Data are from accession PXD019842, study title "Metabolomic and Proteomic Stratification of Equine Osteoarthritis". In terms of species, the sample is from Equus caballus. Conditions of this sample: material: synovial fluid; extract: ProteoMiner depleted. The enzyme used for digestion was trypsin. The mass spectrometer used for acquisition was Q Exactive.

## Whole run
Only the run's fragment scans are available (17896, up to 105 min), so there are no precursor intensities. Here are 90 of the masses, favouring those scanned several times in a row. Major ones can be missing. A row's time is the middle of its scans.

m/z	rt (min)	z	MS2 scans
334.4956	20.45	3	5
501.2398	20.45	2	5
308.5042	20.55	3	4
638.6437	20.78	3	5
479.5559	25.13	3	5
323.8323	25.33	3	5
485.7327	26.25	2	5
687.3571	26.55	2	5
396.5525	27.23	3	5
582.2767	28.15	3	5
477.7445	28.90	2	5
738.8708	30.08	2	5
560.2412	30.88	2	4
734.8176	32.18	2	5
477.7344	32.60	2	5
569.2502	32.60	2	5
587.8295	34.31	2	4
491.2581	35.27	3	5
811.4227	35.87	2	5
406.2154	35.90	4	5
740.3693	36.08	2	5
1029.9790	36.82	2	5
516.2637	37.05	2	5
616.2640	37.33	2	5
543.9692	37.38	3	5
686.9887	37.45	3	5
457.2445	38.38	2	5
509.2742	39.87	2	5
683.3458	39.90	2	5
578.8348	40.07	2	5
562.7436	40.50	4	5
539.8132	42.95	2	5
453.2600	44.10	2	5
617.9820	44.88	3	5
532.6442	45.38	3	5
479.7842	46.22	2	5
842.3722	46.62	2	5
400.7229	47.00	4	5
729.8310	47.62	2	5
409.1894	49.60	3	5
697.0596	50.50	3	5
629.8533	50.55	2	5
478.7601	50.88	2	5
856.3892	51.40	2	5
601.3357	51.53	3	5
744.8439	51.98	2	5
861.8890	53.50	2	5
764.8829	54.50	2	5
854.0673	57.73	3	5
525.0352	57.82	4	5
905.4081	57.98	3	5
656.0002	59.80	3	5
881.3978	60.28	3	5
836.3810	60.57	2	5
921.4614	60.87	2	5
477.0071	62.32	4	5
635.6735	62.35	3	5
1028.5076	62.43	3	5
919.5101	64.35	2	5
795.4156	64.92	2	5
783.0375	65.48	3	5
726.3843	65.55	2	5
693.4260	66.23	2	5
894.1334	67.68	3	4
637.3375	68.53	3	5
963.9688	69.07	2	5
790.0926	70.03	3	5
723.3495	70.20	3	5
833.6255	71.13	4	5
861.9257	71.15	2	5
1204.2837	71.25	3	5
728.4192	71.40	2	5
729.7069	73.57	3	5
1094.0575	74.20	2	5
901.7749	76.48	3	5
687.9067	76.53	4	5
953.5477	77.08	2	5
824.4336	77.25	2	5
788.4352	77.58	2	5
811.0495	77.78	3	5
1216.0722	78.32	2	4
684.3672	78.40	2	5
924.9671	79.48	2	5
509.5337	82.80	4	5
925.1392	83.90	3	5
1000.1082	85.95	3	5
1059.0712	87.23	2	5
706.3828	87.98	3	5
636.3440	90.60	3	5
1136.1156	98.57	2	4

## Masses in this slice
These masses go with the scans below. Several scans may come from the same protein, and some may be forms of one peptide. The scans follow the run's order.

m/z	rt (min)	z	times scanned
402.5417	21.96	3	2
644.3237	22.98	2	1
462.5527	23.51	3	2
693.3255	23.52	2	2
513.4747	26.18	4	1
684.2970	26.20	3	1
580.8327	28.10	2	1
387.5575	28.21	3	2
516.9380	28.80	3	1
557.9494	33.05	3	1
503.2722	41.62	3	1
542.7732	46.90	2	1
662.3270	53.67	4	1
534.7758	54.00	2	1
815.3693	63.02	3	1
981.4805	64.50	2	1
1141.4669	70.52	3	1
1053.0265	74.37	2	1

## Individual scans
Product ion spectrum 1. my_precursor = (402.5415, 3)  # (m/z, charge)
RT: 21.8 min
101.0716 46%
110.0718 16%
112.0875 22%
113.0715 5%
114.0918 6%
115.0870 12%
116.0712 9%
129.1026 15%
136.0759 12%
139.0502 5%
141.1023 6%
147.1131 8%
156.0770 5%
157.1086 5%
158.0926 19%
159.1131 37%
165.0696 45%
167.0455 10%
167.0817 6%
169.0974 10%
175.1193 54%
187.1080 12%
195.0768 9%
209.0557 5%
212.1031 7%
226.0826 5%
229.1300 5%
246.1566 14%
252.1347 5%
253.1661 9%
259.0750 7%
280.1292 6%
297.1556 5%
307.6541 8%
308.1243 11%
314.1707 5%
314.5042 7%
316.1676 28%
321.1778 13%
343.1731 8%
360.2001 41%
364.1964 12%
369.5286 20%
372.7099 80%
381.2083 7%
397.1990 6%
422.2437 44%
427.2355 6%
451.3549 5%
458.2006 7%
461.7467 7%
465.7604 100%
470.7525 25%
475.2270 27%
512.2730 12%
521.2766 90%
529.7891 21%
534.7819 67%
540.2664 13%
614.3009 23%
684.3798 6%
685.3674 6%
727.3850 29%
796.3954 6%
Marked peaks: [(175.1193, "y1 +R"), (246.1566, "y2 +A"), (360.2001, "y3 +N"), (475.2270, "y4 +D"), (316.1676, "y5^2 +R"), (372.7099, "y6^2 +L"), (422.2437, "y7^2 +V"), (465.7604, "y8^2 +S"), (529.7891, "y9^2 +Q"), (157.1086, "y1-18"), (158.0926, "y1-17"), (229.1300, "y2-17"), (343.1731, "y3-17"), (458.2006, "y4-17"), (614.3009, "y5-17"), (307.6541, "y5-17^2"), (727.3850, "y6-17"), (364.1964, "y6-17^2"), (521.2766, "y9-17^2"), (212.1031, "b2-64"), (259.0750, "b2-17"), (381.2083, "p-64^3"), (159.1131, "SV-28 internal"), (169.0974, "SV-18 internal"), (187.1080, "SV internal"), (101.0716, "Q immonium"), (112.0875, "R-17 immonium")]
First choice: M[Oxidation]QSVLRDNAR
Confidence: very strong, 99%

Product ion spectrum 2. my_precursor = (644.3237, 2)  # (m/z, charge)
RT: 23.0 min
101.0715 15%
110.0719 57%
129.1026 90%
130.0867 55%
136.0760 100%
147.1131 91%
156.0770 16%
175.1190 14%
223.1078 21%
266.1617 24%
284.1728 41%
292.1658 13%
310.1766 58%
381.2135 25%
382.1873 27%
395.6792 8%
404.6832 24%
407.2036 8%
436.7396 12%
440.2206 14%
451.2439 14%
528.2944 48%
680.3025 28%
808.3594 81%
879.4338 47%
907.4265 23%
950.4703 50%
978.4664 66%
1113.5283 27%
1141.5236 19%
Marked peaks: [(147.1131, "y1 +K"), (310.1766, "y2 +Y"), (381.2135, "y3 +A"), (407.2036, "b3 +SYR"), (680.3025, "b6 +SGE"), (808.3594, "b7 +Q"), (404.6832, "b7^2"), (907.4265, "b8 +V"), (978.4664, "b9 +A"), (1141.5236, "b10 +Y"), (129.1026, "y1-18"), (130.0867, "y1-17"), (292.1658, "y2-18"), (395.6792, "b7-18^2"), (223.1078, "a2"), (879.4338, "a8"), (950.4703, "a9"), (1113.5283, "a10"), (101.0715, "Q immonium"), (136.0760, "Y immonium")]
First choice: SYRSGEQVAYK
Confidence: very strong, 99%

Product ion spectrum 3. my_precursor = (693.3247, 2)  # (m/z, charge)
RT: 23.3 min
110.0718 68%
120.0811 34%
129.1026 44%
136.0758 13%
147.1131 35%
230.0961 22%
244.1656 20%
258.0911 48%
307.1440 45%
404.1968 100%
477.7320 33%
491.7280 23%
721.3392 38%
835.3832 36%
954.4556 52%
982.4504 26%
Marked peaks: [(147.1131, "y1 +K"), (307.1440, "y2 +C[Carbamidomethyl]"), (404.1968, "y3 +P"), (721.3392, "b6"), (835.3832, "b7 +N"), (982.4504, "b8 +F"), (491.7280, "b8^2"), (129.1026, "y1-18"), (954.4556, "a8"), (230.0961, "PC[Carbamidomethyl]-28 internal"), (258.0911, "PC[Carbamidomethyl] internal"), (110.0718, "H immonium"), (120.0811, "F immonium")]
First choice: HNRTPDNFPC[Carbamidomethyl]K
Confidence: very strong, 99%

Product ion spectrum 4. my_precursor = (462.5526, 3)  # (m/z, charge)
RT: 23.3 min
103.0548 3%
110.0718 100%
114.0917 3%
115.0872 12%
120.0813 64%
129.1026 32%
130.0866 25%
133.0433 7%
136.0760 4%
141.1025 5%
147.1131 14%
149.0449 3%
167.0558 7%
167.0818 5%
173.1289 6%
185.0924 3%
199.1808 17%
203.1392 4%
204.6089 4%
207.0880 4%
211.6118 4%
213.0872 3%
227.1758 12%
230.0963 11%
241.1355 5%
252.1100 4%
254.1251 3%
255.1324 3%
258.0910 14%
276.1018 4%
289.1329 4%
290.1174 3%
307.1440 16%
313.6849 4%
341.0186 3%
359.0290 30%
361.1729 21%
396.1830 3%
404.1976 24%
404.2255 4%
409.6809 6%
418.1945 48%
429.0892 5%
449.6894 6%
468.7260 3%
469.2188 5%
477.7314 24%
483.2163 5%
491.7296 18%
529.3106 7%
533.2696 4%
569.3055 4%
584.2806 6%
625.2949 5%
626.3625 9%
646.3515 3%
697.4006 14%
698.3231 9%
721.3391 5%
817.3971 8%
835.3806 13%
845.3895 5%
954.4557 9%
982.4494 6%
Same neutral mass as scan 3, in a different charge state and at about the same time. Shared peaks include scan 3's b6, b7, b8, b8^2, y1, y2 and y3.
Marked peaks: [(147.1131, "y1 +K"), (307.1440, "y2 +C[Carbamidomethyl]"), (404.1976, "y3 +P"), (252.1100, "b2 +HN"), (204.6089, "b3^2 +R"), (255.1324, "b4^2 +T"), (721.3391, "b6 +PD"), (361.1729, "b6^2"), (835.3806, "b7 +N"), (418.1945, "b7^2"), (982.4494, "b8 +F"), (491.7296, "b8^2"), (129.1026, "y1-18"), (130.0866, "y1-17"), (289.1329, "y2-18"), (290.1174, "y2-17"), (409.6809, "b7-17^2"), (483.2163, "b8-17^2"), (954.4557, "a8"), (185.0924, "PD-28 internal"), (213.0872, "PD internal"), (230.0963, "PC[Carbamidomethyl]-28 internal"), (258.0910, "PC[Carbamidomethyl] internal"), (110.0718, "H immonium"), (120.0813, "F immonium"), (133.0433, "C(cam) immonium")]
First choice: HNRTPDNFPC[Carbamidomethyl]K
Confidence: very strong, 99%

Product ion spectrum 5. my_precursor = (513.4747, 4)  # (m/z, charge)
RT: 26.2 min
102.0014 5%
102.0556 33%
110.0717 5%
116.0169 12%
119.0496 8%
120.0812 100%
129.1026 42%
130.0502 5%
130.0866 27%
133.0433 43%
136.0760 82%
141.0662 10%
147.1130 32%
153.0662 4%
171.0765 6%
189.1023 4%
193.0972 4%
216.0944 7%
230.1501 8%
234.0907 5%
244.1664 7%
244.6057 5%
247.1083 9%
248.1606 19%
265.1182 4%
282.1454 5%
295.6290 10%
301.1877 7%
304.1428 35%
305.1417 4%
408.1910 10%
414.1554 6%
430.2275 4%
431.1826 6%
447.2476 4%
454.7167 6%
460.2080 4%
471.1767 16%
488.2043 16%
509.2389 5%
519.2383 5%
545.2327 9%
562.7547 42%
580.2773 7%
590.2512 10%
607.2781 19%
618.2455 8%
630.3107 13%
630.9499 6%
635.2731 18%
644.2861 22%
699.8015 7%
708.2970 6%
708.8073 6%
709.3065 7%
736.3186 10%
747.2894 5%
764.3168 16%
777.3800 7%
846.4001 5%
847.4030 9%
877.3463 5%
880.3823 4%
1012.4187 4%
Marked peaks: [(147.1130, "y1 +K"), (248.1606, "y2 +T"), (408.1910, "y3 +C[Carbamidomethyl]"), (509.2389, "y4 +T"), (580.2773, "y5 +A"), (454.7167, "y8^2 +RGD"), (519.2383, "y9^2 +E"), (562.7547, "y10^2 +S"), (644.2861, "y11^2 +Y"), (708.8073, "y12^2 +E"), (630.9499, "y16^3"), (431.1826, "b3 +C[Carbamidomethyl]NR"), (216.0944, "b3^2"), (488.2043, "b4 +G"), (244.6057, "b4^2"), (635.2731, "b5 +F"), (764.3168, "b6 +E"), (129.1026, "y1-18"), (130.0866, "y1-17"), (230.1501, "y2-18"), (699.8015, "y12-18^2"), (880.3823, "y15-17^2"), (414.1554, "b3-17"), (471.1767, "b4-17"), (618.2455, "b5-17"), (747.2894, "b6-17"), (133.0433, "a1"), (460.2080, "a4"), (607.2781, "a5"), (736.3186, "a6"), (102.0556, "E immonium"), (120.0812, "F immonium"), (136.0760, "Y immonium"), (709.3065, "y12^2 13C")]
First choice: C[Carbamidomethyl]NRGFEYSERGDATC[Carbamidomethyl]TK
Confidence: very strong, 99%

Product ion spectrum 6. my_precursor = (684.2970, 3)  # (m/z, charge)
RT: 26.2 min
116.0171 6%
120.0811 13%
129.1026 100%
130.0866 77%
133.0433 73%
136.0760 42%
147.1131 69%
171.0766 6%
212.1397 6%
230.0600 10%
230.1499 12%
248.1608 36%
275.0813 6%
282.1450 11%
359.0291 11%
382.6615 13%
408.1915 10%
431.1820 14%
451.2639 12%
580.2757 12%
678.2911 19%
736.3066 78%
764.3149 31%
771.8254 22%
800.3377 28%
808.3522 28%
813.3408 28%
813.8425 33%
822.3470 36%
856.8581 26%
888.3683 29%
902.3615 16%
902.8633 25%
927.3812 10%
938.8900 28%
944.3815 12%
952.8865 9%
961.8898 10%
The same neutral mass as scan 5, in a different charge state and at about the same time. Shared peaks include scan 5's b3, b6, y1, y2, y3 and y5.
Marked peaks: [(147.1131, "y1 +K"), (248.1608, "y2 +T"), (408.1915, "y3 +C[Carbamidomethyl]"), (580.2757, "y5 +AT"), (275.0813, "b2 +C[Carbamidomethyl]N"), (431.1820, "b3 +R"), (764.3149, "b6 +GFE"), (382.6615, "b6^2"), (927.3812, "b7 +Y"), (736.3066, "b12^2"), (771.8254, "b13^2 +A"), (822.3470, "b14^2 +T"), (902.3615, "b15^2 +C[Carbamidomethyl]"), (952.8865, "b16^2 +T"), (129.1026, "y1-18"), (130.0866, "y1-17"), (230.1499, "y2-18"), (813.3408, "b14-18^2"), (813.8425, "b14-17^2"), (944.3815, "b16-17^2"), (133.0433, "a1"), (678.2911, "p-18^3"), (120.0811, "F immonium"), (136.0760, "Y immonium"), (902.8633, "b15^2 13C")]
First choice: C[Carbamidomethyl]NRGFEYSERGDATC[Carbamidomethyl]TK
Confidence: very strong, 99%

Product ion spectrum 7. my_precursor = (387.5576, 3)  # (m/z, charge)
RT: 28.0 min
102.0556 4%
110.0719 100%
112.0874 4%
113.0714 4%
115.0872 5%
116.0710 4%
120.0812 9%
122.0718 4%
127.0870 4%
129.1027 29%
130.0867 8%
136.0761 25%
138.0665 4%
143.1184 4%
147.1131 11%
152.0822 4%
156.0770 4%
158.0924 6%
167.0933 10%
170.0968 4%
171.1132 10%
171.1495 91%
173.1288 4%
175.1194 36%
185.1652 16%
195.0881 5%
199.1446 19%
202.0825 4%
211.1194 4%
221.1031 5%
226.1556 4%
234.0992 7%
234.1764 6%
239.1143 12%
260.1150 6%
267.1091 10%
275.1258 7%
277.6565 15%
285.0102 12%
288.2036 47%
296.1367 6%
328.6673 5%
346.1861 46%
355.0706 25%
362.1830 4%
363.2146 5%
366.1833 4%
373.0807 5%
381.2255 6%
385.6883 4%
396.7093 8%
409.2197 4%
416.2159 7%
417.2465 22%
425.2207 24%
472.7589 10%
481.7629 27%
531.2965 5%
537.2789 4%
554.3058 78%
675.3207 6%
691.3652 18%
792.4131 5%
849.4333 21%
Marked peaks: [(175.1194, "y1 +R"), (288.2036, "y2 +L"), (417.2465, "y3 +E"), (554.3058, "y4 +H"), (277.6565, "y4^2"), (691.3652, "y5 +H"), (346.1861, "y5^2"), (792.4131, "y6 +T"), (396.7093, "y6^2"), (849.4333, "y7 +G"), (425.2207, "y7^2"), (481.7629, "y8^2 +L"), (531.2965, "y9^2 +V"), (199.1446, "b2 +VV"), (158.0924, "y1-17"), (537.2789, "y4-17"), (416.2159, "y7-18^2"), (472.7589, "y8-18^2"), (171.1495, "a2"), (143.1184, "LG-28 internal"), (171.1132, "LG internal"), (211.1194, "TH-28 internal"), (221.1031, "TH-18 internal"), (239.1143, "TH internal"), (267.1091, "HE internal"), (275.1258, "HH internal"), (296.1367, "GTH internal"), (409.2197, "LGTH internal"), (102.0556, "E immonium"), (110.0719, "H immonium"), (112.0874, "R-17 immonium")]
First choice: VVLGTHHELR
Confidence: very strong, 99%

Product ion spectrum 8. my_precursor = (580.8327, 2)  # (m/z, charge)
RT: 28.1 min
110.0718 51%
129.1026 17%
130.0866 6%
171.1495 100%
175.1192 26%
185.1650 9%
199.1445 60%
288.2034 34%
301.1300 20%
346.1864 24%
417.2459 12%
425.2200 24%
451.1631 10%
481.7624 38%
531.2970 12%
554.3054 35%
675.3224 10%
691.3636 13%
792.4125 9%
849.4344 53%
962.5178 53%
Same neutral mass as scan 7, in a different charge state and at about the same time. Shared peaks include scan 7's y4, y5, y5^2, y6, y7, y7^2, y8^2 and y9^2.
Marked peaks: [(175.1192, "y1 +R"), (288.2034, "y2 +L"), (417.2459, "y3 +E"), (554.3054, "y4 +H"), (691.3636, "y5 +H"), (346.1864, "y5^2"), (792.4125, "y6 +T"), (849.4344, "y7 +G"), (425.2200, "y7^2"), (962.5178, "y8 +L"), (481.7624, "y8^2"), (531.2970, "y9^2 +V"), (199.1445, "b2 +VV"), (171.1495, "a2"), (110.0718, "H immonium")]
First choice: VVLGTHHELR
Confidence: very strong, 99%

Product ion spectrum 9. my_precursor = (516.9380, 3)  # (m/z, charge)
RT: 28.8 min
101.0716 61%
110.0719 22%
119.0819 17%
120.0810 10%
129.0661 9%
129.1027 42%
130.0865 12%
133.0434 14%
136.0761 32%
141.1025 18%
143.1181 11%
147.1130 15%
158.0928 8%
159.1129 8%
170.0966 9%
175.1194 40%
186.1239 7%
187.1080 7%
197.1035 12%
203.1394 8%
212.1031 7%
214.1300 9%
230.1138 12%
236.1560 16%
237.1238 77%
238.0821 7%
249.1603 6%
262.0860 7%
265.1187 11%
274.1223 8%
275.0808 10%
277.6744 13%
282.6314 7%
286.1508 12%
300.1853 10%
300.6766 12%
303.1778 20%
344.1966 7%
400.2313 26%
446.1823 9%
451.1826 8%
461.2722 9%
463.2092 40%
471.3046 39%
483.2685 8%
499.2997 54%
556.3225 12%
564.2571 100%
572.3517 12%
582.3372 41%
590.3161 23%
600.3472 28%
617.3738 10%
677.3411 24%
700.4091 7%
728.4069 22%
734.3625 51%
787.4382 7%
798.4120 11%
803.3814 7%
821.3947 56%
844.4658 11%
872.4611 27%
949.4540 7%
Marked peaks: [(175.1194, "y1 +R"), (303.1778, "y2 +Q"), (463.2092, "y3 +C[Carbamidomethyl]"), (564.2571, "y4 +T"), (282.6314, "y4^2"), (677.3411, "y5 +L"), (734.3625, "y6 +G"), (821.3947, "y7 +S"), (949.4540, "y8 +Q"), (214.1300, "b2 +GR"), (400.2313, "b4 +VS"), (499.2997, "b5 +V"), (600.3472, "b6 +T"), (300.6766, "b6^2"), (728.4069, "b7 +Q"), (872.4611, "b9 +SG"), (158.0928, "y1-17"), (286.1508, "y2-17"), (446.1823, "y3-17"), (274.1223, "y4-17^2"), (803.3814, "y7-18"), (197.1035, "b2-17"), (582.3372, "b6-18"), (798.4120, "b8-17"), (471.3046, "a5"), (572.3517, "a6"), (700.4091, "a7"), (844.4658, "a9"), (159.1129, "VS-28 internal"), (187.1080, "VS internal"), (212.1031, "TQ-18 internal"), (230.1138, "TQ internal"), (262.0860, "TC[Carbamidomethyl] internal"), (101.0716, "Q immonium"), (133.0434, "C(cam) immonium")]
First choice: GRVSVTQSGLTC[Carbamidomethyl]QR
Confidence: very strong, 99%

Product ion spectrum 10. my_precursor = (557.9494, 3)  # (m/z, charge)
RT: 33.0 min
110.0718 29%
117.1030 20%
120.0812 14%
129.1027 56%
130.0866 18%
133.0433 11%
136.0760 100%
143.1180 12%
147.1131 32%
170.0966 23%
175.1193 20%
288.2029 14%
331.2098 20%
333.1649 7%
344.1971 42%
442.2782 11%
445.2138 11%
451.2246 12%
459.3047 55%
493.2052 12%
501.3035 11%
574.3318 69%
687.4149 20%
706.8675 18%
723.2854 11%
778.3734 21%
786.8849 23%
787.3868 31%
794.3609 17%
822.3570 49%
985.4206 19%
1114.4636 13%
Marked peaks: [(147.1131, "y1 +K"), (459.3047, "y4 +GRV"), (574.3318, "y5 +N[Deamidated]"), (687.4149, "y6 +L"), (706.8675, "y11^2"), (786.8849, "y12^2 +C[Carbamidomethyl]"), (822.3570, "b6"), (985.4206, "b7 +Y"), (129.1027, "y1-18"), (130.0866, "y1-17"), (442.2782, "y4-17"), (778.3734, "y12-17^2"), (794.3609, "a6"), (133.0433, "C(cam) immonium"), (136.0760, "Y immonium"), (787.3868, "y12^2 13C")]
First choice: VC[Carbamidomethyl]NRYEYLN[Deamidated]GRVK
Confidence: very strong, 99%

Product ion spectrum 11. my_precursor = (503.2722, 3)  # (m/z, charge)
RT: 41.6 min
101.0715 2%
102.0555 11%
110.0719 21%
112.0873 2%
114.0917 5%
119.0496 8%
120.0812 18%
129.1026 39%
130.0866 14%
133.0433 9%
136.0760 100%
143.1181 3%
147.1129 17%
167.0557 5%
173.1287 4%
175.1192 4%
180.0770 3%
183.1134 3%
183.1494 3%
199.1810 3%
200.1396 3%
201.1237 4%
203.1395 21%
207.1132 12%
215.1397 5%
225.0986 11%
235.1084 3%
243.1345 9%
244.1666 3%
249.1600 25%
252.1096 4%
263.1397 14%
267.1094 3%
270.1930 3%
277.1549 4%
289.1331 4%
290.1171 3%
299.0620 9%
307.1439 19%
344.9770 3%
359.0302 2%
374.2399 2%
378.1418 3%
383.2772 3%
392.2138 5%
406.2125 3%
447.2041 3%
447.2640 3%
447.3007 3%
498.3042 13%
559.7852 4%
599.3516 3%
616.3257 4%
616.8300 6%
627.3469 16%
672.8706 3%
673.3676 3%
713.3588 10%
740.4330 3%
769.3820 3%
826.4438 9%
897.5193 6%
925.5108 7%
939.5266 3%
Marked peaks: [(147.1129, "y1 +K"), (307.1439, "y2 +C[Carbamidomethyl]"), (406.2125, "y3 +V"), (559.7852, "y9^2"), (616.3257, "y10^2 +I"), (672.8706, "y11^2 +L"), (277.1549, "b2 +YL"), (129.1026, "y1-18"), (130.0866, "y1-17"), (289.1331, "y2-18"), (290.1171, "y2-17"), (249.1600, "a2"), (383.2772, "LIR internal"), (102.0555, "E immonium"), (112.0873, "R-17 immonium"), (133.0433, "C(cam) immonium"), (136.0760, "Y immonium"), (673.3676, "y11^2 13C")]
First choice: YLIRGAE[Carbamidomethyl]EIVC[Carbamidomethyl]K
Confidence: very weak, 35%
Lower-ranked matches: YLIRGAEE[Carbamidomethyl]IVC[Carbamidomethyl]K (very weak, 35%)

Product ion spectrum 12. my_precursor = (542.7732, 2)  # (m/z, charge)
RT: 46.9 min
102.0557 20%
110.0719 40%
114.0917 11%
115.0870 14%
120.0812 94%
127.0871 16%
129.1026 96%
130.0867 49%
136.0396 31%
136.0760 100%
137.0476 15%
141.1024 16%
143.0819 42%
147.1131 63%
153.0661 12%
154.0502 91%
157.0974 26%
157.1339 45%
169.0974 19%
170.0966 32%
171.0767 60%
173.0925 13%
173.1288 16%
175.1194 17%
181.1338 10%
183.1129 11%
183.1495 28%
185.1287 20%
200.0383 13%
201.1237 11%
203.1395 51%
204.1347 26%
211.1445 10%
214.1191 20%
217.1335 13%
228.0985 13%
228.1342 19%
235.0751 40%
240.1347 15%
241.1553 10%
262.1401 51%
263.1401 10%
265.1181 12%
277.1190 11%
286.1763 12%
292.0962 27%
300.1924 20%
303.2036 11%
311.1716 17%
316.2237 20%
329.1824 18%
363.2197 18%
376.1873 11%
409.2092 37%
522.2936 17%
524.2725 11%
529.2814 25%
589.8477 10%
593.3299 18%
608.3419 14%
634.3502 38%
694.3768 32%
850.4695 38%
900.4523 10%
Marked peaks: [(147.1131, "y1 +K"), (262.1401, "y2 +D"), (409.2092, "y3 +F"), (522.2936, "y4 +L"), (593.3299, "y5 +A"), (694.3768, "y6 +T"), (850.4695, "y8 +GV"), (235.0751, "b2 +SM[Oxidation]"), (292.0962, "b3 +G"), (129.1026, "y1-18"), (130.0867, "y1-17"), (171.0767, "b2-64"), (228.0985, "b3-64"), (286.1763, "TAL internal"), (329.1824, "GVTA internal"), (376.1873, "LFD internal"), (120.0812, "F immonium")]
First choice: SM[Oxidation]GVTALFDK
Confidence: very strong, 99%

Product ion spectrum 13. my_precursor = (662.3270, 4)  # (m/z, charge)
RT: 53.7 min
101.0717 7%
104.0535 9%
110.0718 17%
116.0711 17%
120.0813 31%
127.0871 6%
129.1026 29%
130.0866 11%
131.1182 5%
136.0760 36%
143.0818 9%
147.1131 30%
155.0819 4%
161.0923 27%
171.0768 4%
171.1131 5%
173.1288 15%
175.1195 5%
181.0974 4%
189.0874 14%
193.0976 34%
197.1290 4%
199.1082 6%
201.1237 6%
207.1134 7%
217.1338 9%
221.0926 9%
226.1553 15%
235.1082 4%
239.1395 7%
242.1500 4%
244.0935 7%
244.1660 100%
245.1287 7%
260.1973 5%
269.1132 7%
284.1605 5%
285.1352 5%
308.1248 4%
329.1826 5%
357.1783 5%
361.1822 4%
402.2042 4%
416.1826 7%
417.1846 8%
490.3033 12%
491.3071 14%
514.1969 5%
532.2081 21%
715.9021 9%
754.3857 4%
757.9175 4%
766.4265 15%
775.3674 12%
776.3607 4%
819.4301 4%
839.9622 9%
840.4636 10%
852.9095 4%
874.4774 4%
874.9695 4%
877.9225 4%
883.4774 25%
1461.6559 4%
Marked peaks: [(147.1131, "y1 +K"), (244.1660, "y2 +P"), (775.3674, "y7"), (852.9095, "y15^2"), (189.0874, "b2 +TS"), (129.1026, "y1-18"), (130.0866, "y1-17"), (226.1553, "y2-18"), (171.0768, "b2-18"), (284.1605, "b3-18"), (877.9225, "b15-18^2"), (161.0923, "a2"), (329.1826, "SLQ internal"), (357.1783, "LQD internal"), (532.2081, "PTMSD internal"), (101.0717, "Q immonium"), (104.0535, "M immonium"), (110.0718, "H immonium"), (120.0813, "F immonium")]
First choice: TSLQDFHLDEERTVTVPTMSDPK
Confidence: weak, 60%

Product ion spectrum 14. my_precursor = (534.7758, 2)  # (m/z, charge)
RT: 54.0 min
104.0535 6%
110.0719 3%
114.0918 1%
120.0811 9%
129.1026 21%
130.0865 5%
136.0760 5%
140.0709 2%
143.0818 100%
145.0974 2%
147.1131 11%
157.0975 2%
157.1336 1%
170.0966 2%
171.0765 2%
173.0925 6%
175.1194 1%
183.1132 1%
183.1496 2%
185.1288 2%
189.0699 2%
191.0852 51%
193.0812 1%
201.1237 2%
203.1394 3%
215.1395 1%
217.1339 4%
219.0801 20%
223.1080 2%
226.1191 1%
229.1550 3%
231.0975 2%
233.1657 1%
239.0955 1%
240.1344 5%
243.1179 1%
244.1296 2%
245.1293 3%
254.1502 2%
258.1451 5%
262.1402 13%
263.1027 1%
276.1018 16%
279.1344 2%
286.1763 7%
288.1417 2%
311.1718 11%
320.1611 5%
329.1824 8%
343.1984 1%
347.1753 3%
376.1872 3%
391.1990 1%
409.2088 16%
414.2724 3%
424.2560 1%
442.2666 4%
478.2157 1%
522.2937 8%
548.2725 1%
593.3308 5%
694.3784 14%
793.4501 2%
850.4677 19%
Against scan 12, the neutral mass is about 15.99 Da lighter. The peaks in common include that scan's y1, y2, y3, y4, y5, y6 and y8. Shifted by that mass: that scan's b2 to 219.0801, b3 to 276.1018.
Marked peaks: [(147.1131, "y1 +K"), (262.1402, "y2 +D"), (409.2088, "y3 +F"), (522.2937, "y4 +L"), (593.3308, "y5 +A"), (694.3784, "y6 +T"), (793.4501, "y7 +V"), (850.4677, "y8 +G"), (219.0801, "b2 +SM"), (276.1018, "b3 +G"), (129.1026, "y1-18"), (130.0865, "y1-17"), (244.1296, "y2-18"), (391.1990, "y3-18"), (191.0852, "a2"), (145.0974, "TA-28 internal"), (157.0975, "GV internal"), (157.1336, "AL-28 internal"), (173.0925, "TA internal"), (183.1132, "VT-18 internal"), (185.1288, "AL internal"), (189.0699, "MG internal"), (201.1237, "VT internal"), (240.1344, "GVT-18 internal"), (258.1451, "GVT internal"), (263.1027, "FD internal"), (286.1763, "TAL internal"), (329.1824, "GVTA internal"), (376.1872, "LFD internal"), (104.0535, "M immonium"), (120.0811, "F immonium")]
First choice: SMGVTALFDK
Confidence: very strong, 99%

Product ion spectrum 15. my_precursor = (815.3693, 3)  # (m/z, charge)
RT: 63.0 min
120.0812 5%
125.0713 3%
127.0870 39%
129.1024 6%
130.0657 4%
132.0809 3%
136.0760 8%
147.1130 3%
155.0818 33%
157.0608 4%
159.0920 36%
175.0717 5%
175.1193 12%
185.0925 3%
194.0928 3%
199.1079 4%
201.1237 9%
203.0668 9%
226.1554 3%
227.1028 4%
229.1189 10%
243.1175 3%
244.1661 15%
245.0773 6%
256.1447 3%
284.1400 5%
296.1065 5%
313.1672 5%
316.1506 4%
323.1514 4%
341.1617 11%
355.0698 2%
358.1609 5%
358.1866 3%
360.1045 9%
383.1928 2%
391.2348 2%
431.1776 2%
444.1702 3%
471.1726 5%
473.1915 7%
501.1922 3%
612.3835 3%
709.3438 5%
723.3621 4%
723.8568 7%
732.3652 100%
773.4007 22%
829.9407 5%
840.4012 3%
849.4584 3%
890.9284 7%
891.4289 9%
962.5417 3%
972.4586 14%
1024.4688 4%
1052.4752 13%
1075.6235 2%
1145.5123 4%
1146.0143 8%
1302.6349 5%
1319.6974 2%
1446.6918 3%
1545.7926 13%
Marked peaks: [(175.1193, "y1 +R"), (709.3438, "y5"), (1024.4688, "y7 +WE"), (732.3652, "y11^2"), (840.4012, "y13^2 +TD"), (890.9284, "y14^2 +T"), (972.4586, "y15^2 +Y"), (1052.4752, "y16^2 +C[Carbamidomethyl]"), (1145.5123, "y17^2 +W"), (155.0818, "b2 +GP"), (341.1617, "b3 +W"), (501.1922, "b4 +C[Carbamidomethyl]"), (1446.6918, "y11-17"), (723.3621, "y11-18^2"), (723.8568, "y11-17^2"), (323.1514, "b3-18"), (127.0870, "a2"), (313.1672, "a3"), (185.0925, "PS internal"), (256.1447, "PW-28 internal"), (284.1400, "PW internal"), (444.1702, "PWC[Carbamidomethyl] internal"), (120.0812, "F immonium"), (136.0760, "Y immonium"), (159.0920, "W immonium"), (891.4289, "y14^2 13C"), (1146.0143, "y17^2 13C")]
First choice: GPWC[Carbamidomethyl]YTTDPSVRWEFC[Carbamidomethyl]NLR
Confidence: very strong, 99%

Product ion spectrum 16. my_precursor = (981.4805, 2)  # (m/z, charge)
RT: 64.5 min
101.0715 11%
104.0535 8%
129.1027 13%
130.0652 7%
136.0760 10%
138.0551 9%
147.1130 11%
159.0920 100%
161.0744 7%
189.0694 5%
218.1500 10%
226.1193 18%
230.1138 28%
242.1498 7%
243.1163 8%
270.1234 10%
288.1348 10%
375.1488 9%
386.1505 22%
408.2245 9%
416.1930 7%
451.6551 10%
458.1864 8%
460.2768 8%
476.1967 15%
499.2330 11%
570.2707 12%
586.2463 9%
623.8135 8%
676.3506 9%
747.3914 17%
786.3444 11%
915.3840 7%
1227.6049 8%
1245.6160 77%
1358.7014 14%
Marked peaks: [(147.1130, "y1 +K"), (218.1500, "y2 +A"), (460.2768, "y4 +EL"), (676.3506, "y6 +TD"), (747.3914, "y7 +A"), (1245.6160, "y11"), (1358.7014, "y12 +L"), (189.0694, "b2 +GM"), (375.1488, "b3 +W"), (476.1967, "b4 +T"), (129.1027, "y1-18"), (1227.6049, "y11-18"), (458.1864, "b4-18"), (586.2463, "b5-18"), (161.0744, "a2"), (226.1193, "PQ internal"), (230.1138, "TQ internal"), (242.1498, "QL internal"), (270.1234, "WT-18 internal"), (288.1348, "WT internal"), (386.1505, "PQC[Carbamidomethyl] internal"), (416.1930, "WTQ internal"), (499.2330, "LPQC[Carbamidomethyl] internal"), (570.2707, "PQC[Carbamidomethyl]IA internal"), (101.0715, "Q immonium"), (104.0535, "M immonium"), (159.0920, "W immonium")]
First choice: GMWTQLPQC[Carbamidomethyl]IATDELAK
Confidence: very strong, 99%

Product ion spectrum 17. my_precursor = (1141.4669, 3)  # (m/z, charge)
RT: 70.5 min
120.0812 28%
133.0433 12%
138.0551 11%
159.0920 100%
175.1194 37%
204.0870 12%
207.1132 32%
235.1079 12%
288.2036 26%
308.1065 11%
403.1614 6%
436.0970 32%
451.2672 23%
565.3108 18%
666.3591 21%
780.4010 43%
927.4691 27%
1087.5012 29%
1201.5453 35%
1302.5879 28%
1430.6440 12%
Marked peaks: [(175.1194, "y1 +R"), (288.2036, "y2 +L"), (451.2672, "y3 +Y"), (565.3108, "y4 +N"), (666.3591, "y5 +T"), (780.4010, "y6 +N"), (927.4691, "y7 +F"), (1087.5012, "y8 +C[Carbamidomethyl]"), (1201.5453, "y9 +N"), (1302.5879, "y10 +T"), (1430.6440, "y11 +Q"), (235.1079, "b2 +SF"), (207.1132, "a2"), (308.1065, "FC[Carbamidomethyl] internal"), (403.1614, "WTD internal"), (436.0970, "C[Carbamidomethyl]C[Carbamidomethyl]D internal"), (120.0812, "F immonium"), (133.0433, "C(cam) immonium"), (159.0920, "W immonium")]
First choice: SFWTDSAFC[Carbamidomethyl]C[Carbamidomethyl]DLNSGDEQTNC[Carbamidomethyl]FNTNYLR
Confidence: strong, 90%

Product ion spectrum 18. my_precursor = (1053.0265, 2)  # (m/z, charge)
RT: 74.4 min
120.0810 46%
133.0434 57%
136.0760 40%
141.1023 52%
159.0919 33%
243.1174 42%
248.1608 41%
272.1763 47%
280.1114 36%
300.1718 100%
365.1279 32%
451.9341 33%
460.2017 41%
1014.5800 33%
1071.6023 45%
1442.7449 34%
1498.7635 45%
Marked peaks: [(248.1608, "y2 +TK"), (1014.5800, "y9"), (1071.6023, "y10 +G"), (1498.7635, "y15"), (300.1718, "b2 +IW"), (460.2017, "b3 +C[Carbamidomethyl]"), (272.1763, "a2"), (365.1279, "C[Carbamidomethyl]FG internal"), (120.0810, "F immonium"), (133.0434, "C(cam) immonium"), (159.0919, "W immonium")]
First choice: IWC[Carbamidomethyl]FGPDGTGPNILTDITK
Confidence: strong, 90%

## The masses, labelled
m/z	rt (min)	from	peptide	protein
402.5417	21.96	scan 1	M[Oxidation]QSVLRDNAR	APOA4
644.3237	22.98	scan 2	SYRSGEQVAYK	CFH
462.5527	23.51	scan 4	HNRTPDNFPC[Carbamidomethyl]K	PLG
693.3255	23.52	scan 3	HNRTPDNFPC[Carbamidomethyl]K	PLG
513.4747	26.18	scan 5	C[Carbamidomethyl]NRGFEYSERGDATC[Carbamidomethyl]TK	CFH
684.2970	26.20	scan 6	C[Carbamidomethyl]NRGFEYSERGDATC[Carbamidomethyl]TK	CFH
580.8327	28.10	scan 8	VVLGTHHELR	PLG
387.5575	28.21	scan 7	VVLGTHHELR	PLG
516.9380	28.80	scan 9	GRVSVTQSGLTC[Carbamidomethyl]QR	PLG
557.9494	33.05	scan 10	VC[Carbamidomethyl]NRYEYLN[Deamidated]GRVK	PLG
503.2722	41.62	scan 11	YLIRGAE[Carbamidomethyl]EIVC[Carbamidomethyl]K (only a guess)	a variant or close relative of CFH, if the peptide is right
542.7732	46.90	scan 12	SM[Oxidation]GVTALFDK	SERPIND1
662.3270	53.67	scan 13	TSLQDFHLDEERTVTVPTMSDPK (uncertain)	SERPINF1, if the peptide is right
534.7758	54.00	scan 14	SMGVTALFDK	SERPIND1
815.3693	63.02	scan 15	GPWC[Carbamidomethyl]YTTDPSVRWEFC[Carbamidomethyl]NLR	PLG
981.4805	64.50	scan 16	GMWTQLPQC[Carbamidomethyl]IATDELAK	CFH
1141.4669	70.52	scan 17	SFWTDSAFC[Carbamidomethyl]C[Carbamidomethyl]DLNSGDEQTNC[Carbamidomethyl]FNTNYLR	ECM1
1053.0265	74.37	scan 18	IWC[Carbamidomethyl]FGPDGTGPNILTDITK	EEF2

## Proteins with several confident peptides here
- Scans 2, 5, 6 and 16: 3 peptides of Complement factor H (CFH, F7E3H8). These scans cover residues 245-261, 744-760 and 1021-1031 of its 1192 residues. Scan 11 may belong here too.
- Scans 3, 4, 7, 8, 9, 10 and 15: 5 peptides of Plasminogen (PLG, A0A9L0SQ87). These scans cover residues 352-365, 374-384, 501-519, 703-712 and 796-808 of its 878 residues.